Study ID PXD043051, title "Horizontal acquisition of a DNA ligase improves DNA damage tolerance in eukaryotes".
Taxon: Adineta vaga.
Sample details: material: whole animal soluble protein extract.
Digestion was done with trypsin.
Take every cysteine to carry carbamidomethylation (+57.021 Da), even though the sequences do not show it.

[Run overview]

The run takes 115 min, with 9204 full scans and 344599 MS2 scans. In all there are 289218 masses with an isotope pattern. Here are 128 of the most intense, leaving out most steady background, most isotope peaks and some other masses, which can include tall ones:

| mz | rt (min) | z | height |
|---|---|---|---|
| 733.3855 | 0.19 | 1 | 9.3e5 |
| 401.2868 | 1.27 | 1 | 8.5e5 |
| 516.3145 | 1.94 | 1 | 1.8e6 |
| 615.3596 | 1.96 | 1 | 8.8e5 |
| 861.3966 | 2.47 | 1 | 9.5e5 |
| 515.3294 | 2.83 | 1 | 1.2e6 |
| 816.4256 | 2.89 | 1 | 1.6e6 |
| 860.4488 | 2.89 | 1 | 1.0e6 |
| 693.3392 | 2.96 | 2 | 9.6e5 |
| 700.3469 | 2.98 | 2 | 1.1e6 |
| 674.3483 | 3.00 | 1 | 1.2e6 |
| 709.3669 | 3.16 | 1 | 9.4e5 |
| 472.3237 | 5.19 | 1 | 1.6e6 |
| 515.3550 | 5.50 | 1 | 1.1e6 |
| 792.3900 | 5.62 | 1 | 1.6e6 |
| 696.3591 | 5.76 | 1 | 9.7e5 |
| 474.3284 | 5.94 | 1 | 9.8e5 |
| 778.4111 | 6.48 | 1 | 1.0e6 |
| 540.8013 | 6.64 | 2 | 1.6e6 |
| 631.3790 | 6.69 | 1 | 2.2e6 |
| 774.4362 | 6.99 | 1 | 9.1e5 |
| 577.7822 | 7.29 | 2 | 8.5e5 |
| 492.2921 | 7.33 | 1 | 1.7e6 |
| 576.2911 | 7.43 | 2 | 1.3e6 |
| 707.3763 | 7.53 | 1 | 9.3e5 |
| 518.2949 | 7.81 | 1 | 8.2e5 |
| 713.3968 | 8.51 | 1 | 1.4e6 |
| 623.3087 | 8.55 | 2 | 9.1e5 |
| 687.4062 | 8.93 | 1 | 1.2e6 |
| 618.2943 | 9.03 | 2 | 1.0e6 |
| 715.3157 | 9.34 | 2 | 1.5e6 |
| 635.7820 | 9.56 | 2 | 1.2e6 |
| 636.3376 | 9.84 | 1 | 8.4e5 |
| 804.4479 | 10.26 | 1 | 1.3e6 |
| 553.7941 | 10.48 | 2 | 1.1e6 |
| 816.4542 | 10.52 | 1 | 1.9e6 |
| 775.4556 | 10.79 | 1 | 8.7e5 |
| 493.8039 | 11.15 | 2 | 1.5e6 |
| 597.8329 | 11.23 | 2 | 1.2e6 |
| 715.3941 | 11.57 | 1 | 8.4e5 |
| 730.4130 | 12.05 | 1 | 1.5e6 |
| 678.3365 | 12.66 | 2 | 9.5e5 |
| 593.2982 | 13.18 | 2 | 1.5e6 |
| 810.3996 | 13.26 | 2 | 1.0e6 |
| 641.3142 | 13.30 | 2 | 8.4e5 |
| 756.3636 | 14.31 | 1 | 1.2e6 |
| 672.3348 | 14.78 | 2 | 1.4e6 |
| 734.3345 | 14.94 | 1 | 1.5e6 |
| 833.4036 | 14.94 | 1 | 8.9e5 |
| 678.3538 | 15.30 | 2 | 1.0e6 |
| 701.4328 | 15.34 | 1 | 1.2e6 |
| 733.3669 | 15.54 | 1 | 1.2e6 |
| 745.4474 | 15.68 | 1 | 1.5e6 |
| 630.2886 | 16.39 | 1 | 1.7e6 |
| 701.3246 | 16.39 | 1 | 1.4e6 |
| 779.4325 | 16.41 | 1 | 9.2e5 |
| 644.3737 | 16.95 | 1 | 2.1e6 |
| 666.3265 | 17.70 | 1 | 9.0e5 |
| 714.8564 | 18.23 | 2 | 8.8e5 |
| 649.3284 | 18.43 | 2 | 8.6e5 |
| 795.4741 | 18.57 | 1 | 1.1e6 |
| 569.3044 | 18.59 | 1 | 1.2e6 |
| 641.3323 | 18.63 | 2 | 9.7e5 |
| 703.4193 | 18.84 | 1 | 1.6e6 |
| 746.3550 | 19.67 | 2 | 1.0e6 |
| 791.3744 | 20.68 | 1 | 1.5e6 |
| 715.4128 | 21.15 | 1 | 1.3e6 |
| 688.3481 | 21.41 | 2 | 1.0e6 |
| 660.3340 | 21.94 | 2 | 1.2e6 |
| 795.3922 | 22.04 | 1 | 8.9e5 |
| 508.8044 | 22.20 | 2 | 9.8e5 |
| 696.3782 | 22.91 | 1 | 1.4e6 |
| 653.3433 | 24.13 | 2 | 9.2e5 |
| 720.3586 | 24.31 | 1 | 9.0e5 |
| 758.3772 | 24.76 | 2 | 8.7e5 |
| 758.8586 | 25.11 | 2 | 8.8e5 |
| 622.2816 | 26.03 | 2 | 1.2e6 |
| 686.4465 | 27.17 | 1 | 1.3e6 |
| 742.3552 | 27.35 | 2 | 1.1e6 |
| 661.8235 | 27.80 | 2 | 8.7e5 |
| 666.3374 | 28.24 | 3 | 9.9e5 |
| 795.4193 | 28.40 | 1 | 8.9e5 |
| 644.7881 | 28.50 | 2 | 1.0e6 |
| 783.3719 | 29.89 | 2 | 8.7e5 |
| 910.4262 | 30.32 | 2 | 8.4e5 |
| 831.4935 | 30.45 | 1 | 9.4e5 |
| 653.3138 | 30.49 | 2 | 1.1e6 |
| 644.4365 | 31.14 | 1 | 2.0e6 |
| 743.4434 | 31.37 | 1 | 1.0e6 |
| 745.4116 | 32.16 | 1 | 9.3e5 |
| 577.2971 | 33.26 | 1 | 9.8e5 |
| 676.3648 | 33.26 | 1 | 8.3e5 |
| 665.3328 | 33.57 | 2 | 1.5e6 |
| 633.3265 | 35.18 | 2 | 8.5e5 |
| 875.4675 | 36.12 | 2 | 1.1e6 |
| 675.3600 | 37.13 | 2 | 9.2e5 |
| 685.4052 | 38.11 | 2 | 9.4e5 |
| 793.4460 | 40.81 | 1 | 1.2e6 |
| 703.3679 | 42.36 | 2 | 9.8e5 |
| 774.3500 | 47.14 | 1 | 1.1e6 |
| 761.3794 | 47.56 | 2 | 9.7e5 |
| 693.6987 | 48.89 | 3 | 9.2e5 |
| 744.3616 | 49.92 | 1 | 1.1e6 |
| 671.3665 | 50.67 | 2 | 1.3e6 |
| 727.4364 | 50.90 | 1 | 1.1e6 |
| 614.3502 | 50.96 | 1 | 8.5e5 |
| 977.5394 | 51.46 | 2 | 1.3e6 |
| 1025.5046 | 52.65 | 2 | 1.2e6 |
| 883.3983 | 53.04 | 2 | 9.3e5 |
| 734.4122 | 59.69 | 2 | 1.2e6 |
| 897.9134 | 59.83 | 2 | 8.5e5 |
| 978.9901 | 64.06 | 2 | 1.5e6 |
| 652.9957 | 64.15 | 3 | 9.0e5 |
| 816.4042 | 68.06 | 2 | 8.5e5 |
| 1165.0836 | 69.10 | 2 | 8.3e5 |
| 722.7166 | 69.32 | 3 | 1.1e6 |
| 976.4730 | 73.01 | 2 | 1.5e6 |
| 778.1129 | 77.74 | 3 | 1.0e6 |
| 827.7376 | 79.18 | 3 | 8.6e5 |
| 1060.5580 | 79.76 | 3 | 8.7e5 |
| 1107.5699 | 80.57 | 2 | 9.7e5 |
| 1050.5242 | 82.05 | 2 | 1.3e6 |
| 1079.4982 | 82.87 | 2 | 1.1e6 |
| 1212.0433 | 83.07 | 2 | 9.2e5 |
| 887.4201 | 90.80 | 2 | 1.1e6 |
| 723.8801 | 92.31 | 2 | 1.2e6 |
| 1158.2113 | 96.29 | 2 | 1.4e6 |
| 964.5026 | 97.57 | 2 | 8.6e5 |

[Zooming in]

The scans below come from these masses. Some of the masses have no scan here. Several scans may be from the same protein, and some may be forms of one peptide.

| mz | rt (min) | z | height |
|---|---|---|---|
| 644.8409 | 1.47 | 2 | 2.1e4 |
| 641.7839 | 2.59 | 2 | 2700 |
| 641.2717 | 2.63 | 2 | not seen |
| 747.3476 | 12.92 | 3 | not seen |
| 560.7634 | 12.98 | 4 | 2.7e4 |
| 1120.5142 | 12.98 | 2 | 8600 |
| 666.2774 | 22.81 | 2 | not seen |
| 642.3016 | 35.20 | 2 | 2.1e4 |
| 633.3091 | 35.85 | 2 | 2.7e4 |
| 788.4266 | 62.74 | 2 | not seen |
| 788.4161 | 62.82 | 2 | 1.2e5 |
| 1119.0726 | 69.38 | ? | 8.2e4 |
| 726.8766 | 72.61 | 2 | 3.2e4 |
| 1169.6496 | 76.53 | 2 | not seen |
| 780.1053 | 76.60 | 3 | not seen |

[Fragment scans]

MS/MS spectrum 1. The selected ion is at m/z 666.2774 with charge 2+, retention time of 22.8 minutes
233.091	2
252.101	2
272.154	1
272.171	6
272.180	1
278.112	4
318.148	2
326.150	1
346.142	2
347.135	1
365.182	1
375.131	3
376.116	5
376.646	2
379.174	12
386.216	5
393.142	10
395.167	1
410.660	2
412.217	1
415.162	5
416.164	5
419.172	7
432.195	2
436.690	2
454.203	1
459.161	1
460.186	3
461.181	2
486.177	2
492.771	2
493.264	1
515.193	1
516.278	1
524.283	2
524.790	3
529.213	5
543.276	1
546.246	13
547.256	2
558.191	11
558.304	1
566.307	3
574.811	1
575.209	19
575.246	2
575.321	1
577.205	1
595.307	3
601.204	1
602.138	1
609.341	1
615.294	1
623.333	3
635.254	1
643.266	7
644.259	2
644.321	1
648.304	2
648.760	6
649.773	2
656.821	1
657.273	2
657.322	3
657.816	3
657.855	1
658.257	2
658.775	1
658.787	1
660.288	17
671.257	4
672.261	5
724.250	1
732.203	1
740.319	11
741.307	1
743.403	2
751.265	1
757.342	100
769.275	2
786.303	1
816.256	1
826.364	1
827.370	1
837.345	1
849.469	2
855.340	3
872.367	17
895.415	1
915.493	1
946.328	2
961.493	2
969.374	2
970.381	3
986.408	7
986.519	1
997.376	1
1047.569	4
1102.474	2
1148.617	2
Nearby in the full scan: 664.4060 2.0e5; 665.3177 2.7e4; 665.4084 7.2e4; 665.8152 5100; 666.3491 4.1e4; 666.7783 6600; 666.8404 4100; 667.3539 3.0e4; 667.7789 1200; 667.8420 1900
Proposed sequence: (-17.03)-QAYNDPNCNPR
Assignment confidence: 99%
Next best: nothing close
Fragment annotation: y6+ (757.34) | b5+ (575.21) | y5+ (660.29) | y7+ (872.37) | y4+ (546.25) | y6++ (379.17) | y6-NH3+ (740.32) | internal-YND (393.14) | y8+ (986.41) | y5-NH3+ (643.27) | y2+ (272.17) | y3+ (386.22) | y4-NH3+ (529.21) | b6+ (672.26) | internal-YN (278.11) | b4+ (460.19) | y7-NH3+ (855.34) | b7-NH3+ (769.28) | b3+ (346.14) | internal-PNCN (486.18) | y7++ (436.69) | b8+ (946.33) | a3+ (318.15) | parent-H2O++ (657.27) | y9++ (575.25) | y8-NH3+ (969.37) | b7+ (786.30)

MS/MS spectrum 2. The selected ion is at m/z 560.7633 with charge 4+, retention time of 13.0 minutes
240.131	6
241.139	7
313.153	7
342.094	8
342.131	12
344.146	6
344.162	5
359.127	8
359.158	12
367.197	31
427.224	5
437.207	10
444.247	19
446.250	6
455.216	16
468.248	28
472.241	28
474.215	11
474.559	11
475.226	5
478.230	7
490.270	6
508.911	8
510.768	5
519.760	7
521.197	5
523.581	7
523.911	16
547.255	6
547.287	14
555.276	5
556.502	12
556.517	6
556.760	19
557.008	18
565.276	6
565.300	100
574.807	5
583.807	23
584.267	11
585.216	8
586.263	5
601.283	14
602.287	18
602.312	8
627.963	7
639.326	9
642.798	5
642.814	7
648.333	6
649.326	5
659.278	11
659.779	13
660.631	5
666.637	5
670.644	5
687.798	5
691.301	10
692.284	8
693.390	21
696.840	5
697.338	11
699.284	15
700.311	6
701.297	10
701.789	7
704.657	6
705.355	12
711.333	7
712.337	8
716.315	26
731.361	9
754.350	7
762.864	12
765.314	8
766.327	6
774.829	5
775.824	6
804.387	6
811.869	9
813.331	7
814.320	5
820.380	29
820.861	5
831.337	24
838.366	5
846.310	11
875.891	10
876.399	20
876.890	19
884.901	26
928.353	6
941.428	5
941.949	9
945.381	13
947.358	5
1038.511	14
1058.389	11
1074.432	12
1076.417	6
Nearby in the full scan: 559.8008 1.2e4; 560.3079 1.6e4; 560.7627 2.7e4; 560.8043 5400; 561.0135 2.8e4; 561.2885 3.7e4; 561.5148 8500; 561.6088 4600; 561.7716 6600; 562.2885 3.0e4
Proposed sequence: KDDIEDDNEKDTEKPTYGK
Assignment confidence: 99%
Next best: nothing close
Fragment annotation: y5+ (565.30) | y3+ (367.20) | y14++ (820.38) | b4+ (472.24) | y4+ (468.25) | y15++ (884.90) | b6+ (716.32) | b7+ (831.34) | y10++ (583.81) | y6+ (693.39) | y15-H2O++ 13C (876.40) | a4+ (444.25) | b4-NH3+ (455.22) | b6-NH3+ (699.28) | b5+ (601.28) | y9+ (1038.51) | y5-H2O+ (547.29) | b8+ (945.38) | b11++ 13C (659.78) | y13++ (762.86) | b3-NH3+ (342.13) | parent-NH3++++ (556.50) | y12++ (705.36) | b3+ (359.16) | b9+ (1074.43) | b11++ (659.28) | y15-H2O++ (875.89) | y14-NH3++ (811.87) | y11-H2O++ (639.33) | b13-H2O++ (765.31) | y13+++ (508.91) | y9++ (519.76) | y16+++ (627.96) | b7-H2O+ (813.33) | y13-NH3++ (754.35) | y11++ (648.33) | internal-DDI (344.15) | y14+++ (547.26) | internal-KPTY (490.27) | b8-NH3+ (928.35) | y10-H2O++ (574.81) | b7-NH3+ (814.32) | y12-NH3++ (696.84) | b14++ (838.37)

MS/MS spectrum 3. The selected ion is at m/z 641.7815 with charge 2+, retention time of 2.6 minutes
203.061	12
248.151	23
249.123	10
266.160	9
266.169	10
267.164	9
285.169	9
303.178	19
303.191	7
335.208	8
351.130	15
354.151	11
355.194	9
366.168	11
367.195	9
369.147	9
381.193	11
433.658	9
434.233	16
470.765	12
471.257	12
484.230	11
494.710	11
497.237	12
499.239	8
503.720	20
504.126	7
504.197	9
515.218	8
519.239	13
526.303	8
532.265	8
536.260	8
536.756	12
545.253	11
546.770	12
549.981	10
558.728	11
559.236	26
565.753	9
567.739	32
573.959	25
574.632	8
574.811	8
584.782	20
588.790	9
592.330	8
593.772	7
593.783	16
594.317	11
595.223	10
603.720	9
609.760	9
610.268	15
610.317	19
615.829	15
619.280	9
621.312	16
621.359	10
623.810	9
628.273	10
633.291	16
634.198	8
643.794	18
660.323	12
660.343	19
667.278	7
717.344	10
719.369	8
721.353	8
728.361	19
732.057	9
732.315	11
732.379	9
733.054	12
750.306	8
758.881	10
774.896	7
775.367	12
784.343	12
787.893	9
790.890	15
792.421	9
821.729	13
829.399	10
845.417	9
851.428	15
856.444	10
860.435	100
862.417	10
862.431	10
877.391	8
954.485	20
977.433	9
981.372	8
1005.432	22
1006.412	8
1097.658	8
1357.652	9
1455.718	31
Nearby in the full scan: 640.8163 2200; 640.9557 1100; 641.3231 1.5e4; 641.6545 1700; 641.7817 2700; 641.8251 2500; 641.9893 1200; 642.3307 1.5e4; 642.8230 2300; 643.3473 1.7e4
Proposed sequence: FEDDDKNDQR with an M+1 precursor
Assignment confidence: 75%
Next best: nothing close
Fragment annotation: y9++ (567.74) | y8+ (1005.43) | y2+ (303.18) | y5+ (660.34) | y6+ (775.37) | y8-NH3++ (494.71) | y9-H2O++ (558.73) | a2+ (249.12) | y2-H2O+ (285.17) | b6+ (750.31) | y4-NH3+ (515.22)

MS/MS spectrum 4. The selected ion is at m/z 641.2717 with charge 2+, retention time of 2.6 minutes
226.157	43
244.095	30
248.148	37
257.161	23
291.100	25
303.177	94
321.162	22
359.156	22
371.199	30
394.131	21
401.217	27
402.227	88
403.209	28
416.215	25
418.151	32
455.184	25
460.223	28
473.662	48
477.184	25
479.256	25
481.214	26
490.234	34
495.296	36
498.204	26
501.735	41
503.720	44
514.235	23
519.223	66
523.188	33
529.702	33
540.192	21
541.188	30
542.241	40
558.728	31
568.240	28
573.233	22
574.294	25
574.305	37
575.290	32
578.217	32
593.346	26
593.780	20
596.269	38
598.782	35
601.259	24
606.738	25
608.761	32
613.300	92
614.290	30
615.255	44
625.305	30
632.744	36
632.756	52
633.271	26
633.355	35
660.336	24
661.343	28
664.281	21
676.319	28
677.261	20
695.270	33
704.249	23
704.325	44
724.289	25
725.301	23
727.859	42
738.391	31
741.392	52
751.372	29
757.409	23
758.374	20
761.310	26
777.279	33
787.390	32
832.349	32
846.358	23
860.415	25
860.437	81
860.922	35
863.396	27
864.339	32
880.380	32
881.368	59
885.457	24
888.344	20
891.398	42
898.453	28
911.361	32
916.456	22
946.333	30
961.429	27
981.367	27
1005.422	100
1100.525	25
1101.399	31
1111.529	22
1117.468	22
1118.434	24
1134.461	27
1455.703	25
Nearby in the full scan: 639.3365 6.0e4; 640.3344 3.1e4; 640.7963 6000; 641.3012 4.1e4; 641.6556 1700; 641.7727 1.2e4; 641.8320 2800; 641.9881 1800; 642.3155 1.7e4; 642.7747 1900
Proposed sequence: FEDDDKNDQR
Assignment confidence: 50%
Next best: nothing close
Fragment annotation: y8+ (1005.42) | y2+ (303.18) | parent-NH3++ (632.76) | b7+ (864.34) | y9-H2O++ (558.73) | y9+ (1134.46) | y5+ (660.34) | y4-H2O+ (514.24)

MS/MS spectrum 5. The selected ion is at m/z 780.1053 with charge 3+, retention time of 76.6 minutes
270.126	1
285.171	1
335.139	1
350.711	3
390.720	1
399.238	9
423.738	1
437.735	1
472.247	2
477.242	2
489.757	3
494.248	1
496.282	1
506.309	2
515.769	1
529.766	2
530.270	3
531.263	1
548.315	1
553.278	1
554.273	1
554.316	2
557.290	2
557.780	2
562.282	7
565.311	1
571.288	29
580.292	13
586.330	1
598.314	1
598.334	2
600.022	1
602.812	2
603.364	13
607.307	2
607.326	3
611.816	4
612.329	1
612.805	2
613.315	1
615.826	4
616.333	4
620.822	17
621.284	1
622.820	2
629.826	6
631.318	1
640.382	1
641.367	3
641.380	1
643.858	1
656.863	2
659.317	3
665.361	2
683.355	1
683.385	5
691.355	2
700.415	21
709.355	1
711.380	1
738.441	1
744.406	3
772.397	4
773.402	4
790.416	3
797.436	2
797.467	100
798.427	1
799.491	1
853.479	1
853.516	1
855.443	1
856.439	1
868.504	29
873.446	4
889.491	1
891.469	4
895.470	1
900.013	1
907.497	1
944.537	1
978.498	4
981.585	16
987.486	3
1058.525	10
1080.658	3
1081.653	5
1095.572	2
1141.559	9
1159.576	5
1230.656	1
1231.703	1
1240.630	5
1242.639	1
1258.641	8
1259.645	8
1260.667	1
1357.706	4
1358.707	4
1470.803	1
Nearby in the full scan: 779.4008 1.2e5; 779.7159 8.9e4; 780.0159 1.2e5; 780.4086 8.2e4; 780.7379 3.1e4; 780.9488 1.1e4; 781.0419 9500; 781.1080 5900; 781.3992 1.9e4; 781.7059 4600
Proposed sequence: YSTVAHLTNATVVIAPPPIFAR
Assignment confidence: 99%
Next best: nothing close
Fragment annotation: y7+ (797.47) | y8+ (868.50) | b11-H2O++ (571.29) | y6+ (700.42) | b12-H2O++ (620.82) | y9+ (981.59) | b11++ (580.29) | y5+ (603.36) | b10+ (1058.53) | y7++ (399.24) | b11-H2O+ (1141.56) | b12+ 13C (1259.65) | b12+ (1258.64) | b12++ (629.83) | b11+ (1159.58) | y6-NH3+ (683.39) | b12-H2O+ (1240.63) | b7+ 13C (773.40) | b7+ (772.40) | b13+ 13C (1358.71) | b8+ (873.45) | b13+ (1357.71) | y10+ (1080.66) | y6++ (350.71) | b9+ (987.49) | b6+ (659.32) | a7+ (744.41) | b10++ (529.77) | y4+ (506.31) | y17-H2O++ (900.01) | y5-NH3+ (586.33) | b14+ (1470.80) | a12+ (1230.66) | y18++ (944.54) | a6+ (631.32) | b9++ (494.25) | y7-NH3++ (390.72) | b8-H2O+ (855.44)

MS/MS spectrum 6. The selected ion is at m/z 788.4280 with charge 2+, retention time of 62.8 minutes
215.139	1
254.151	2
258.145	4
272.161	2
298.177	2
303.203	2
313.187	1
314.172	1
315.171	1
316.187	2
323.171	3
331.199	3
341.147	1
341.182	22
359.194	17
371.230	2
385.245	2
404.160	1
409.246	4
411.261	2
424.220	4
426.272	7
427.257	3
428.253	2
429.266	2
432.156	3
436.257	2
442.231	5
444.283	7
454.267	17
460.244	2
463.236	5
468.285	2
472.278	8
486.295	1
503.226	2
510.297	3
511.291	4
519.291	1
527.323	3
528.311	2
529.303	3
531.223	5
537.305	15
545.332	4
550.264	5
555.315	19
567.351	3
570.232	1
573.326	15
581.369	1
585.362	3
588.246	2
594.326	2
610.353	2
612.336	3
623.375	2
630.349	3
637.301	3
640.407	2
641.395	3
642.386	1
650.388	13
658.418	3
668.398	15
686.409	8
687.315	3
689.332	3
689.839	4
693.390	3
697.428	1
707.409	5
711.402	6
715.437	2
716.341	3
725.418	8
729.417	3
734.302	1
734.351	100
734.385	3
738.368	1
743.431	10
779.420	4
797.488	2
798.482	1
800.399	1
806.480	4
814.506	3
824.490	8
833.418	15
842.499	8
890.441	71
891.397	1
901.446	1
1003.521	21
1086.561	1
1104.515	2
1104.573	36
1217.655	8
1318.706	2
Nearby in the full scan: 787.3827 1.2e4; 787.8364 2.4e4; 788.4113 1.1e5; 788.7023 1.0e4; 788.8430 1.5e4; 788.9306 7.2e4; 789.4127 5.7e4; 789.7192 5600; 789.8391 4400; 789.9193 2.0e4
Proposed sequence: GYLRVDWITIPDK
Assignment confidence: 90%
Next best: nothing close
Fragment annotation: b7+ (890.44) | b9+ (1104.57) | y3-H2O+ (341.18) | b8+ (1003.52) | y5-H2O+ (555.32) | y3+ (359.19) | y4-H2O+ (454.27) | y5+ (573.33) | y6-H2O+ (668.40) | y6+ (686.41) | y4+ (472.28) | b10+ (1217.66) | parent-H2O++ (779.42) | y9+ (1086.56) | internal-IT (215.14)

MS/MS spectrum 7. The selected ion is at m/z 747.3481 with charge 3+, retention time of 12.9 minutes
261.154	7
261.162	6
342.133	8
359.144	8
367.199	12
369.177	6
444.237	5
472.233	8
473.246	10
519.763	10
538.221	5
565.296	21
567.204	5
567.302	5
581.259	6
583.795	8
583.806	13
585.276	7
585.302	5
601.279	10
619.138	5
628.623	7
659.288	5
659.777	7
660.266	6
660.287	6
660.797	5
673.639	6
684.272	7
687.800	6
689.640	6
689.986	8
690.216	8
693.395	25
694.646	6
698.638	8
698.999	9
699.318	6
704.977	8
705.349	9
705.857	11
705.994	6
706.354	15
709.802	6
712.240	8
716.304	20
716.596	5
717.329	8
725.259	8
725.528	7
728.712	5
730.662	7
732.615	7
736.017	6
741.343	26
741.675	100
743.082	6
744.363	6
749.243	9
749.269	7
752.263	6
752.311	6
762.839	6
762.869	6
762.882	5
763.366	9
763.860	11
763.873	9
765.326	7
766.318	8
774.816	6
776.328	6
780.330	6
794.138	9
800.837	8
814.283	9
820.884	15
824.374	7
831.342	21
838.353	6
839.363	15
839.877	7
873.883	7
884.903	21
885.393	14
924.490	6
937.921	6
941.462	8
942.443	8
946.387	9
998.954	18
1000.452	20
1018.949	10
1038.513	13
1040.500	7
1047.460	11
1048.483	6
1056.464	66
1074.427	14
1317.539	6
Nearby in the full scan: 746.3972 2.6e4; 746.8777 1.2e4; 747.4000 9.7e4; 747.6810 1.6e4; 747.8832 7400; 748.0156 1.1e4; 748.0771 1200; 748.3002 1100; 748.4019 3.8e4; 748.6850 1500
The same neutral mass as scan 2, in a different charge state and at about the same time. Recurring here: that scan's y5+, y6+, y9+, y9++, y10++, y12++, y13++ and y15++.
Proposed sequence: KDDIEDDNEKDTEKPTYGK
Assignment confidence: 99%
Next best: nothing close
Fragment annotation: parent-NH3+++ (741.68) | y18++ (1056.46) | parent-H2O+++ (741.34) | y6+ (693.40) | y5+ (565.30) | y15++ (884.90) | b7+ (831.34) | b6+ (716.30) | y17++ (998.95) | y12++ 13C2 (706.35) | b9+ (1074.43) | y9+ (1038.51) | y10++ (583.81) | y3+ (367.20) | y12++ 13C (705.86) | b18++ (1047.46) | y9++ (519.76) | b5+ (601.28) | b17++ (1018.95) | y13++ 13C2 (763.87) | y12++ (705.35) | y13++ 13C (763.37) | b4+ (472.23) | b3-NH3+ (342.13) | b13-H2O++ (765.33) | b14++ (838.35) | b12++ (709.80) | b11+ (1317.54) | y13++ (762.87) | b11++ (659.29)

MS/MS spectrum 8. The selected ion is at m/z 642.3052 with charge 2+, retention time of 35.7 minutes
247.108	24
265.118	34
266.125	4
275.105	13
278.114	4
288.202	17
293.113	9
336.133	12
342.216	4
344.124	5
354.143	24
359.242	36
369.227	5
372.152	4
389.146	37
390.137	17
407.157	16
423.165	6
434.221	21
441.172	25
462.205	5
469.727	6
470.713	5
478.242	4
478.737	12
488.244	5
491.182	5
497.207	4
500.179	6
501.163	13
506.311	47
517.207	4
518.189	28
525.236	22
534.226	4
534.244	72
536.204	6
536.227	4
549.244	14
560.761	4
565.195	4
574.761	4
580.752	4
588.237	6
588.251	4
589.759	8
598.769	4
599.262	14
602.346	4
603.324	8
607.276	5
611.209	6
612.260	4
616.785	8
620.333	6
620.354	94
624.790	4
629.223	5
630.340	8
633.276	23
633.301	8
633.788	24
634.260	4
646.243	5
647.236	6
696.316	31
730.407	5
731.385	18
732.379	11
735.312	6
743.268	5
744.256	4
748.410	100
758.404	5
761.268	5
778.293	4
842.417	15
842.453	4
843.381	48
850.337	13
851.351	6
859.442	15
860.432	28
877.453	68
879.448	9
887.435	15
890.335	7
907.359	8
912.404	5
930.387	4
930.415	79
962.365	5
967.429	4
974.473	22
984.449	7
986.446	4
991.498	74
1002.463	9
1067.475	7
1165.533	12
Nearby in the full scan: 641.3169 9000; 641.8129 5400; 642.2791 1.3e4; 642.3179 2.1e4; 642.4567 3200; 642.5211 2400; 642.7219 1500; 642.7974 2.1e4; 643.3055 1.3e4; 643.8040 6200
Proposed sequence: EYNEQNFAIR
Assignment confidence: 99%
Next best: nothing close
Fragment annotation: y6+ (748.41) | y5+ (620.35) | y8+ (991.50) | y7+ (877.45) | y4+ (506.31) | b3-H2O+ (389.15) | y3+ (359.24) | a2+ (265.12) | y7-NH3+ (860.43) | b4-H2O+ (518.19) | parent-NH3++ (633.79) | y8-NH3+ (974.47) | y6-NH3+ (731.39) | b3-NH3+ (390.14) | y2+ (288.20) | b3+ (407.16) | y7-H2O+ (859.44) | b2-H2O+ (275.11) | b2+ (293.11) | y5-NH3+ (603.32) | parent-H2O++ (633.30) | b7-H2O+ (907.36) | b4+ (536.20) | b5-NH3+ (647.24) | b6-NH3+ (761.27) | b5-H2O+ (646.24) | y3-NH3+ (342.22) | internal-YN (278.11) | internal-NEQ (372.15) | b6+ (778.29)
Apparently also in the isolation window: SEHSFFDVCR/2 at m/z 642.28, with b3+ (354.14) | y3+ (434.22) | b4+ (441.17) | y4+ (549.24) | y5+ (696.32) | b6+ (735.31) | y6+ (843.38) | b7+ (850.34) | y7+ (930.42) | y8+ (1067.48)

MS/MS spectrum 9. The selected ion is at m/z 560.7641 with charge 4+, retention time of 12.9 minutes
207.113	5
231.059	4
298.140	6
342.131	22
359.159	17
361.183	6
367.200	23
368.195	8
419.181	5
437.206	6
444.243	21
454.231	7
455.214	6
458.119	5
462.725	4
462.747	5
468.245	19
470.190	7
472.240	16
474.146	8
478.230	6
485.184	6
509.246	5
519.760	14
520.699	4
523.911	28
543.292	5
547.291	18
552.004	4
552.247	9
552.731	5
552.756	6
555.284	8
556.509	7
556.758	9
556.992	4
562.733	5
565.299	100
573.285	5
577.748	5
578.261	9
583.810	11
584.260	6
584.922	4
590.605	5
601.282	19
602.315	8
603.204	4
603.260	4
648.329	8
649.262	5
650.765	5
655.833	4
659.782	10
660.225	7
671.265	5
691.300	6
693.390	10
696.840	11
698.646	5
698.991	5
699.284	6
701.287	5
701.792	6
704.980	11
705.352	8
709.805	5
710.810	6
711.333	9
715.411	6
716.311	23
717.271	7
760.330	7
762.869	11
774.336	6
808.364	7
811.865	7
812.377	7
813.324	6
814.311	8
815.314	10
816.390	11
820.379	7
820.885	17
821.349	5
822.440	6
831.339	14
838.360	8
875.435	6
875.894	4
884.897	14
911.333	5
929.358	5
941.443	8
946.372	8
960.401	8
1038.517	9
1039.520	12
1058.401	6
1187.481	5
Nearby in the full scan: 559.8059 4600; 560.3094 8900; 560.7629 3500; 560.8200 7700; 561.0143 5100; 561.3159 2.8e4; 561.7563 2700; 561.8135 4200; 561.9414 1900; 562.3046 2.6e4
The same precursor as scan 2 and at about the same time. The peaks in common include that scan's y9+, y9++, y10++, y11++, y12++, y13++, y14++ and y15++.
Proposed sequence: KDDIEDDNEKDTEKPTYGK
Assignment confidence: 99%
Next best: nothing close
Fragment annotation: y5+ (565.30) | y3+ (367.20) | b6+ (716.31) | b3-NH3+ (342.13) | a4+ (444.24) | y4+ (468.25) | b5+ (601.28) | y5-H2O+ (547.29) | b3+ (359.16) | b4+ (472.24) | y15++ (884.90) | b7+ (831.34) | y9++ (519.76) | y9+ 13C (1039.52) | y13++ (762.87) | y10++ (583.81) | y12-NH3++ (696.84) | y6+ (693.39) | y9+ (1038.52) | parent-NH3++++ 13C (556.76) | b7-NH3+ (814.31) | y12++ (705.35) | internal-EDDN (474.15) | y16++ (941.44) | b14++ (838.36) | y11++ (648.33) | y14++ (820.38) | parent-NH3++++ (556.51) | y14-NH3++ (811.87) | b4-H2O+ (454.23) | b6-NH3+ (699.28) | b5-NH3+ (584.26) | y7+ (822.44) | b12-NH3++ 13C (701.79) | b4-NH3+ (455.21) | b7-H2O+ (813.32) | b12-NH3++ (701.29) | b12++ (709.81) | b18+++ (698.65) | b11-NH3++ (650.77) | y15-H2O++ (875.89)

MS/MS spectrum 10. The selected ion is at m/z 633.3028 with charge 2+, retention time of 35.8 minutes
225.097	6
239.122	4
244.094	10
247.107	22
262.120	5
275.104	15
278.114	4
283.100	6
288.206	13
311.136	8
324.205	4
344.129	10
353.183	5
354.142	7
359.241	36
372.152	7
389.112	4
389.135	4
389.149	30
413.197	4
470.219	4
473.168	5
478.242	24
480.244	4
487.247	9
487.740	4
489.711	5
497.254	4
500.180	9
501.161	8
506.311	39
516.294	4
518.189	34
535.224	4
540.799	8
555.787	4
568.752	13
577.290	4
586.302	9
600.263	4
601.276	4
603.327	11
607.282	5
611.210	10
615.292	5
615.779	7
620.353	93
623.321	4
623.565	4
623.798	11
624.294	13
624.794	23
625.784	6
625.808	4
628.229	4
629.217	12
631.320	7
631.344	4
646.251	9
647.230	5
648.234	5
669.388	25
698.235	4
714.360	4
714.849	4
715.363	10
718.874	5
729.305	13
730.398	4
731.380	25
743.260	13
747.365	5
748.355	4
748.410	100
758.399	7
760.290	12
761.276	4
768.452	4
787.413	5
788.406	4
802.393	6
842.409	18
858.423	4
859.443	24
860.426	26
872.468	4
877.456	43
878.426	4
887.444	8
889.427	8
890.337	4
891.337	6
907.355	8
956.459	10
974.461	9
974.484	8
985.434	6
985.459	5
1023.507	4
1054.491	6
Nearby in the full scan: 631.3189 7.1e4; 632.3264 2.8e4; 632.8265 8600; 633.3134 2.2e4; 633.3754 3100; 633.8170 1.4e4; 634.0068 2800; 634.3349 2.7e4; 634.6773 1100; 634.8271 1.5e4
Relative to scan 8, this peptide measures about 18.00 Da lighter. Shared peaks include that scan's y2+, y3+, y4+, y5+, y6+ and y7+. Shifted by that mass: scan 8's b2+ to 275.10, b3+ to 389.15, b4+ to 518.19, b6+ to 760.29.
Proposed sequence: (-18.01)-EYNEQNFAIR
Assignment confidence: 70%
Next best: nothing close
Fragment annotation: y6+ (748.41) | y5+ (620.35) | y7+ (877.46) | y4+ (506.31) | y3+ (359.24) | b4+ (518.19) | b3+ (389.15) | y7-NH3+ (860.43) | y6-NH3+ (731.38) | y7-H2O+ (859.44) | parent-NH3++ (624.79) | a2+ (247.11) | b2+ (275.10) | parent-H2O++ (624.29) | y2+ (288.21) | b6-NH3+ (743.26) | b5-NH3+ (629.22) | b6+ (760.29) | y5-NH3+ (603.33) | internal-NE (244.09) | b5+ (646.25) | y8-NH3+ (974.46) | y8-H2O++ (487.25) | b4-H2O+ (500.18) | b4-NH3+ (501.16) | b7+ (907.36) | internal-NEQ (372.15) | internal-NEQ-H2O (354.14) | internal-NF (262.12) | y8-NH3++ (487.74) | b5-H2O+ (628.23) | b7-NH3+ (890.34) | internal-YN (278.11)

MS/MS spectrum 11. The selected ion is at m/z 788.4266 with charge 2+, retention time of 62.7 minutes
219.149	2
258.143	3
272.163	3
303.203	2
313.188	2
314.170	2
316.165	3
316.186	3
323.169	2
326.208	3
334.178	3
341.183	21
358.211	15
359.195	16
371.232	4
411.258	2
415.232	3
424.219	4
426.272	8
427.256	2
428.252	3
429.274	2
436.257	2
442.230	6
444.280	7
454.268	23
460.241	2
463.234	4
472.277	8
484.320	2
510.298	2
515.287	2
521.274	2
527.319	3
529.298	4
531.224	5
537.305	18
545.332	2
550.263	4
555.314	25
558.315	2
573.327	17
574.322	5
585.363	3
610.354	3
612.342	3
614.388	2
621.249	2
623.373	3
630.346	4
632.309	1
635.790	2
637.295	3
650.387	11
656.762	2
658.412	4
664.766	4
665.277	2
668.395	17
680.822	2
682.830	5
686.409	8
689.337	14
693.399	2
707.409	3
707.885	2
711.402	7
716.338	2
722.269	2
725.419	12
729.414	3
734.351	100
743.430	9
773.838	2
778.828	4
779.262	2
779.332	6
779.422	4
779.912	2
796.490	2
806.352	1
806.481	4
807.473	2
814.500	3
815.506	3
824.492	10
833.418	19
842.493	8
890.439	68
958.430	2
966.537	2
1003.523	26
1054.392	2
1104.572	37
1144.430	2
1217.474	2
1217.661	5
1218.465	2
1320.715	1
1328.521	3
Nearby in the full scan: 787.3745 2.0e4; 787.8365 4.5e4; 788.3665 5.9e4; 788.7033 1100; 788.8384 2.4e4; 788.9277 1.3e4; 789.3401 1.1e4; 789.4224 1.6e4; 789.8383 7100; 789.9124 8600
The same precursor as scan 6 and at about the same time. The peaks in common include that scan's b7+, b8+, b9+, b10+, y3+, y4+, y5+ and y6+.
Proposed sequence: GYLRVDWITIPDK
Assignment confidence: 90%
Next best: nothing close
Fragment annotation: b7+ (890.44) | b9+ (1104.57) | b8+ (1003.52) | y5-H2O+ (555.31) | y4-H2O+ (454.27) | y3-H2O+ (341.18) | y6-H2O+ (668.40) | y5+ (573.33) | y3+ (359.20) | y6+ (686.41) | y4+ (472.28) | b10+ (1217.66) | parent-H2O++ (779.42) | b3+ (334.18) | b3-H2O+ (316.17) | parent-NH3++ (779.91)

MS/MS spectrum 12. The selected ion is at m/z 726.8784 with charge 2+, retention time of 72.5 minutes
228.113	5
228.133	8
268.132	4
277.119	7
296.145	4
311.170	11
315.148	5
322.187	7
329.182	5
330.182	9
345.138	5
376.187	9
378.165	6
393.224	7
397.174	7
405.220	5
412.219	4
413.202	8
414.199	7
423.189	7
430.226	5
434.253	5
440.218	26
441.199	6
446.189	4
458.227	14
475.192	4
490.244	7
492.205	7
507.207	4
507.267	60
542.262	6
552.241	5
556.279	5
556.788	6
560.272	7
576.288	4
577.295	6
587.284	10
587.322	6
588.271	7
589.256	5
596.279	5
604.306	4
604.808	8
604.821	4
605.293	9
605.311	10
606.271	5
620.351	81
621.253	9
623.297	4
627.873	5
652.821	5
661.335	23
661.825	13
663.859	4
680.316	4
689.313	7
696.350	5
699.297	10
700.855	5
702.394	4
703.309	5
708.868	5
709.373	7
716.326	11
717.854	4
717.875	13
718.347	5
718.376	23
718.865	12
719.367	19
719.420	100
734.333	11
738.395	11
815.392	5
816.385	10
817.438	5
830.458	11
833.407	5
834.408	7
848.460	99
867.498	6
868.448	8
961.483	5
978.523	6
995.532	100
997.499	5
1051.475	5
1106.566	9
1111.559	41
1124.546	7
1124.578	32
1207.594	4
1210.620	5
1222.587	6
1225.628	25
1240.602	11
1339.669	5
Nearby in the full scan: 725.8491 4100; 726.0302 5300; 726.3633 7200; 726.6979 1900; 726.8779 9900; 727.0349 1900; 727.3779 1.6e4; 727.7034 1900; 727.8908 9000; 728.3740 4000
Proposed sequence: LNTEFEVINAFR
Assignment confidence: 99%
Next best: nothing close
Fragment annotation: y6+ (719.42) | y8+ (995.53) | y7+ (848.46) | y5+ (620.35) | y4+ (507.27) | y9+ (1124.58) | b4-H2O+ (440.22) | y10+ (1225.63) | y11-H2O++ (661.34) | b4+ (458.23) | y11-NH3++ (661.83) | parent-H2O++ (717.88) | y7-H2O+ (830.46) | b3-H2O+ (311.17) | b6+ (734.33) | b6-H2O+ (716.33) | b5-H2O+ (587.28) | b7-NH3+ (816.39) | y10-NH3++ 13C (605.31) | internal-FEV (376.19) | b5+ (605.29) | y9-H2O+ (1106.57) | b2+ (228.13) | y10-NH3++ (604.81) | internal-EF (277.12) | y2+ (322.19) | y3+ (393.22) | y4-NH3+ (490.24) | internal-NTEF (492.21) | b5-NH3+ (588.27) | internal-TEF (378.17) | b4-NH3+ (441.20) | a5+ (577.30) | b7+ (833.41) | b7-H2O+ (815.39) | y11+ (1339.67) | b3+ (329.18) | internal-NTE (345.14) | y10-H2O++ (604.31) | internal-TEFE (507.21) | y6-NH3+ (702.39)

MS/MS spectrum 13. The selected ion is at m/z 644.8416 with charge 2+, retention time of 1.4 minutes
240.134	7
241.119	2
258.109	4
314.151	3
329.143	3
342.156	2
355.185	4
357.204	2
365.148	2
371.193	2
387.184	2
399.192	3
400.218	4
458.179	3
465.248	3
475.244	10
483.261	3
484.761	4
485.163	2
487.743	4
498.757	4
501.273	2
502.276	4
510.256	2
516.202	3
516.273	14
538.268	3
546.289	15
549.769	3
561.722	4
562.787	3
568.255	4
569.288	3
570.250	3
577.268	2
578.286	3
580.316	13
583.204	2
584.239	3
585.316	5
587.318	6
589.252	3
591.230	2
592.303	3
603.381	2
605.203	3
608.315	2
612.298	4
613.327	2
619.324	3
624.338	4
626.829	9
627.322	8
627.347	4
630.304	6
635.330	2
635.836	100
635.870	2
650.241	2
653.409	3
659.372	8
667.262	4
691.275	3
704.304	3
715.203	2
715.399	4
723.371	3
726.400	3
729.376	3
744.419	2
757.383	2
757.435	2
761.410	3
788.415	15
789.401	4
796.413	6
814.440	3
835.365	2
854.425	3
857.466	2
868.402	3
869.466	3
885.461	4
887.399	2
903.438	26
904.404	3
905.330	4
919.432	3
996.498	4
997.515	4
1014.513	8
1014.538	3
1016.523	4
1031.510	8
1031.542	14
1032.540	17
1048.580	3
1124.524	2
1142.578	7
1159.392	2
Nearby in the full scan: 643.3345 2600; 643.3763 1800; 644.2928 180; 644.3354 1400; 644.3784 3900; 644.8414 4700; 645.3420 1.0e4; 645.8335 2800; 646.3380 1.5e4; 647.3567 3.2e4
Proposed sequence: EKKDEIAAEQK
Assignment confidence: 99%
Next best: nothing close
Fragment annotation: parent-H2O++ (635.84) | y8+ (903.44) | y9+ 13C (1032.54) | y5+ (546.29) | y7+ (788.42) | y9+ (1031.54) | y9++ (516.27) | y10++ (580.32) | y4+ (475.24) | y6+ (659.37) | b9+ (1014.51) | b10+ (1142.58) | b2-H2O+ (240.13) | b7-H2O+ (796.41) | b5+ (630.30) | b9-H2O+ (996.50) | b5-H2O+ (612.30) | b8+ (885.46) | internal-EQ (258.11) | b9-H2O++ (498.76) | b7+ (814.44) | internal-AEQ (329.14) | b10-H2O++ (562.79) | b4-H2O+ (483.26) | y3-NH3+ (387.18) | b2-NH3+ (241.12) | b4+ (501.27)

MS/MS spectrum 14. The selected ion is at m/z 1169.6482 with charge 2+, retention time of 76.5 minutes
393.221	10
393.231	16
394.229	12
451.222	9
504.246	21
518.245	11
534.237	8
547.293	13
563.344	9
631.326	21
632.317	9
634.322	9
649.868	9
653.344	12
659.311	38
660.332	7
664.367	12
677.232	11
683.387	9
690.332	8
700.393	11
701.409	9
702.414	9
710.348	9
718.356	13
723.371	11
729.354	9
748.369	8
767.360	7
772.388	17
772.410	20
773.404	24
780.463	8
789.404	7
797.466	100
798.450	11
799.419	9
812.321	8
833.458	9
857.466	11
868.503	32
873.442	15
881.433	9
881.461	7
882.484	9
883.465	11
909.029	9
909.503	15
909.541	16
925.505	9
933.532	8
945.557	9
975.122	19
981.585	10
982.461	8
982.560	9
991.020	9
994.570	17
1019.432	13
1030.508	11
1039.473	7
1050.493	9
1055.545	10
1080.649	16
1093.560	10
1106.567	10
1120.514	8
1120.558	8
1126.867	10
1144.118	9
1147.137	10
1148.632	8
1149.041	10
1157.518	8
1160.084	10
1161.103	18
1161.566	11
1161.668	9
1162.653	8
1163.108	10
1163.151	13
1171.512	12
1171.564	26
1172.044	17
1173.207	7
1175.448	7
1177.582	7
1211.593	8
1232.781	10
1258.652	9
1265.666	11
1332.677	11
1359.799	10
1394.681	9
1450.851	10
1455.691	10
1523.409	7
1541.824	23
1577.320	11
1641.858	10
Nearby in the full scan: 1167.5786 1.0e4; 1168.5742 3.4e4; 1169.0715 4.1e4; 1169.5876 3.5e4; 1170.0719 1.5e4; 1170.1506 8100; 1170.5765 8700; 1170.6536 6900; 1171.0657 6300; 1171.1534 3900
Same neutral mass as scan 5, at another charge and at about the same time. Shared peaks include scan 5's b6+, b7+, b8+, b12+, y7+, y8+, y9+ and y10+.
Proposed sequence: YSTVAHLTNATVVIAPPPIFAR
Assignment confidence: 90%
Next best: nothing close
Fragment annotation: y7+ (797.47) | b6+ (659.31) | y8+ (868.50) | b15+ (1541.82) | b5-H2O+ (504.25) | b7+ (772.39) | y10+ (1080.65) | b8+ (873.44) | y9+ (981.59) | y3+ (393.22) | y6-NH3+ (683.39) | y17++ (909.03) | b12+ (1258.65) | b4+ (451.22)

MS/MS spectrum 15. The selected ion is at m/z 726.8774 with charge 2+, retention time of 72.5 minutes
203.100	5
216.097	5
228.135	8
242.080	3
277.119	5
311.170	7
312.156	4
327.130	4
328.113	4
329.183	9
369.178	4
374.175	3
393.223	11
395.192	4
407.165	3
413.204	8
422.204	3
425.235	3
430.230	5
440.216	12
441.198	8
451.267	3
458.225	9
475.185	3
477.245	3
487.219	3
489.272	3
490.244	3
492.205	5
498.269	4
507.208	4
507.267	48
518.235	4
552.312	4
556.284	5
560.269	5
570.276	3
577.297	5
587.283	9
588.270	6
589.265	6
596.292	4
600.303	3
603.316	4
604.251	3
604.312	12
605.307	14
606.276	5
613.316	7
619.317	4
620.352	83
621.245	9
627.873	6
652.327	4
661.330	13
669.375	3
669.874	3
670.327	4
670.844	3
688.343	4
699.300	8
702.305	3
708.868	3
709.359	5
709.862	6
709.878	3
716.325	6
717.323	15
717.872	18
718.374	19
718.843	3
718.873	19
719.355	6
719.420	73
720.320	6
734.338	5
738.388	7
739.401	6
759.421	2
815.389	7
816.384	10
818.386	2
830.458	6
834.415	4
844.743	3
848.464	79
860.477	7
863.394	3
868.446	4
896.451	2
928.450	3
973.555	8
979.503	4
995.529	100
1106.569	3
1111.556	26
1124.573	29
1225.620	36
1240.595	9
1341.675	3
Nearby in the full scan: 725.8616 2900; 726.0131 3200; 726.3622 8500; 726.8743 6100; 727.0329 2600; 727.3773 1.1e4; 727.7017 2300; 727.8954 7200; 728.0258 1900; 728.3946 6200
Same precursor as scan 12 and at about the same time. The peaks in common include scan 12's y3+, y4+, y5+, y6+, y7+, y8+, y9+ and y10+.
Proposed sequence: LNTEFEVINAFR
Assignment confidence: 99%
Next best: nothing close
Fragment annotation: y8+ (995.53) | y5+ (620.35) | y7+ (848.46) | y6+ (719.42) | y4+ (507.27) | y10+ (1225.62) | y9+ (1124.57) | parent-H2O++ 13C2 (718.87) | parent-H2O++ 13C (718.37) | parent-H2O++ (717.87) | y11-H2O++ (661.33) | y10-H2O++ (604.31) | b4-H2O+ (440.22) | y3+ (393.22) | b7-NH3+ (816.38) | b5-H2O+ (587.28) | b3+ (329.18) | b4+ (458.23) | b2+ (228.14) | b4-NH3+ (441.20) | y10++ (613.32) | b7-H2O+ (815.39) | b3-H2O+ (311.17) | y7-H2O+ (830.46) | b5-NH3+ (588.27) | b6-H2O+ (716.33) | b6+ (734.34) | a4+ (430.23) | internal-EF (277.12) | internal-NT (216.10) | internal-NTEF (492.21) | internal-TEFE (507.21) | y8++ (498.27) | b3-NH3+ (312.16) | y9-H2O+ (1106.57) | internal-FEVI (489.27) | y4-NH3+ (490.24)

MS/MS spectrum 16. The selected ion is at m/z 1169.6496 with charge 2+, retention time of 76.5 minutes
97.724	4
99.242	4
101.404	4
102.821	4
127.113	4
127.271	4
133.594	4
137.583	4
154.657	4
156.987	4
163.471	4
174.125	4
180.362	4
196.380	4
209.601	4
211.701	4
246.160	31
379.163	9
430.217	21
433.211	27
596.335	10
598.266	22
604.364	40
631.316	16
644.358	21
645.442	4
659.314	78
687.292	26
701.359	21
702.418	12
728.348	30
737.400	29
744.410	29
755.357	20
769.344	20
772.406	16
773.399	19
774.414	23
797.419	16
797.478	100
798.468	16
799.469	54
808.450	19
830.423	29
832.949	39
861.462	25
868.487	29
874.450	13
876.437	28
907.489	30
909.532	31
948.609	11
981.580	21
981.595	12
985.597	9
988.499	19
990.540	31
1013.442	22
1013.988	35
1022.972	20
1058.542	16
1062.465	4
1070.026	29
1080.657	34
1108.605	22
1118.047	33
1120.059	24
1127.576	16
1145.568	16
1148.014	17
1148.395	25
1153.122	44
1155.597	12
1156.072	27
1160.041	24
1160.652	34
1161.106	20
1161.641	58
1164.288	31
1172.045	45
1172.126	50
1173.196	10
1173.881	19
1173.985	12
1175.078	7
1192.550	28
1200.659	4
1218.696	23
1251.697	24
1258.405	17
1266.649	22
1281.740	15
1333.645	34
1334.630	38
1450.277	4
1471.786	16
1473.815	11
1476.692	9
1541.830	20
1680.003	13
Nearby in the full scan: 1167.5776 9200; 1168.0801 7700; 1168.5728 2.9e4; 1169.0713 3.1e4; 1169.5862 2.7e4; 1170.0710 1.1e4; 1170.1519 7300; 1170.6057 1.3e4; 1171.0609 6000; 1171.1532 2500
Same precursor as scan 14 and at about the same time. The peaks in common include that scan's b6+, b7+, b15+, y7+, y9+ and y10+.
Proposed sequence: YSTVAHLTNATVVIAPPPIFAR
Assignment confidence: 90%
Next best: nothing close
Fragment annotation: y7+ (797.48) | b6+ (659.31) | y10+ (1080.66) | parent-H2O++ (1160.65) | y2+ (246.16) | a7+ (744.41) | b17++ (868.49) | b4-H2O+ (433.21) | b15+ (1541.83) | b10+ (1058.54) | b7+ (772.41) | y16+ (1680.00) | y9+ (981.60)

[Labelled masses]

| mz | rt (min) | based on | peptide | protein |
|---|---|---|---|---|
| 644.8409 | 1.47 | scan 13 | EKKDEIAAEQK | Calcium-transporting ATPase (B3G3X4) |
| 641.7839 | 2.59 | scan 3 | FEDDDKNDQR with an M+1 precursor (uncertain) | Calcium-transporting ATPase (B3G3X4), if the peptide is right |
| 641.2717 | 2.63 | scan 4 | FEDDDKNDQR (uncertain) | Calcium-transporting ATPase (B3G3X4), if the peptide is right |
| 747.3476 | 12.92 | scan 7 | KDDIEDDNEKDTEKPTYGK | Calcium-transporting ATPase (B3G3X4) |
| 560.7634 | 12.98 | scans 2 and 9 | KDDIEDDNEKDTEKPTYGK | Calcium-transporting ATPase (B3G3X4) |
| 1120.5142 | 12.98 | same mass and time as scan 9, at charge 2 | KDDIEDDNEKDTEKPTYGK | Calcium-transporting ATPase (B3G3X4) |
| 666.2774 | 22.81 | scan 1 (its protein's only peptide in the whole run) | (-17.03)-QAYNDPNCNPR | Ig-like domain-containing protein (A0A814SNX5) (rests on one peptide) |
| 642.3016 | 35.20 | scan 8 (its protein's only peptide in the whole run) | EYNEQNFAIR | Uncharacterized protein (A0A814C3V6) (rests on one peptide) |
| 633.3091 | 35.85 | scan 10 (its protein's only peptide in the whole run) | (-18.01)-EYNEQNFAIR (uncertain) | Uncharacterized protein (A0A814C3V6), if the peptide is right (rests on one peptide) |
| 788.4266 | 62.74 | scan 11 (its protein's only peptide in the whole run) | GYLRVDWITIPDK | Uncharacterized protein (A0A815YFW6) (rests on one peptide) |
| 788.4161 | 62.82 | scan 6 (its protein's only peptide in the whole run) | GYLRVDWITIPDK | Uncharacterized protein (A0A815YFW6) (rests on one peptide) |
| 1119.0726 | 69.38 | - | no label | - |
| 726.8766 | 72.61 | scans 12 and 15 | LNTEFEVINAFR | Calcium-transporting ATPase (B3G3X4) |
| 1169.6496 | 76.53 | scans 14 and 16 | YSTVAHLTNATVVIAPPPIFAR | Calcium-transporting ATPase (B3G3X4) |
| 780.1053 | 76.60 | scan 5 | YSTVAHLTNATVVIAPPPIFAR | Calcium-transporting ATPase (B3G3X4) |

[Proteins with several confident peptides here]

- Scans 2, 5, 7, 9, 12, 13, 14, 15 and 16: 4 peptides of Calcium-transporting ATPase (B3G3X4, Adineta vaga). These scans cover residues 1349-1389, 1399-1410 and 1418-1428 of its 1438 residues. Scans 3 and 4 may belong here too.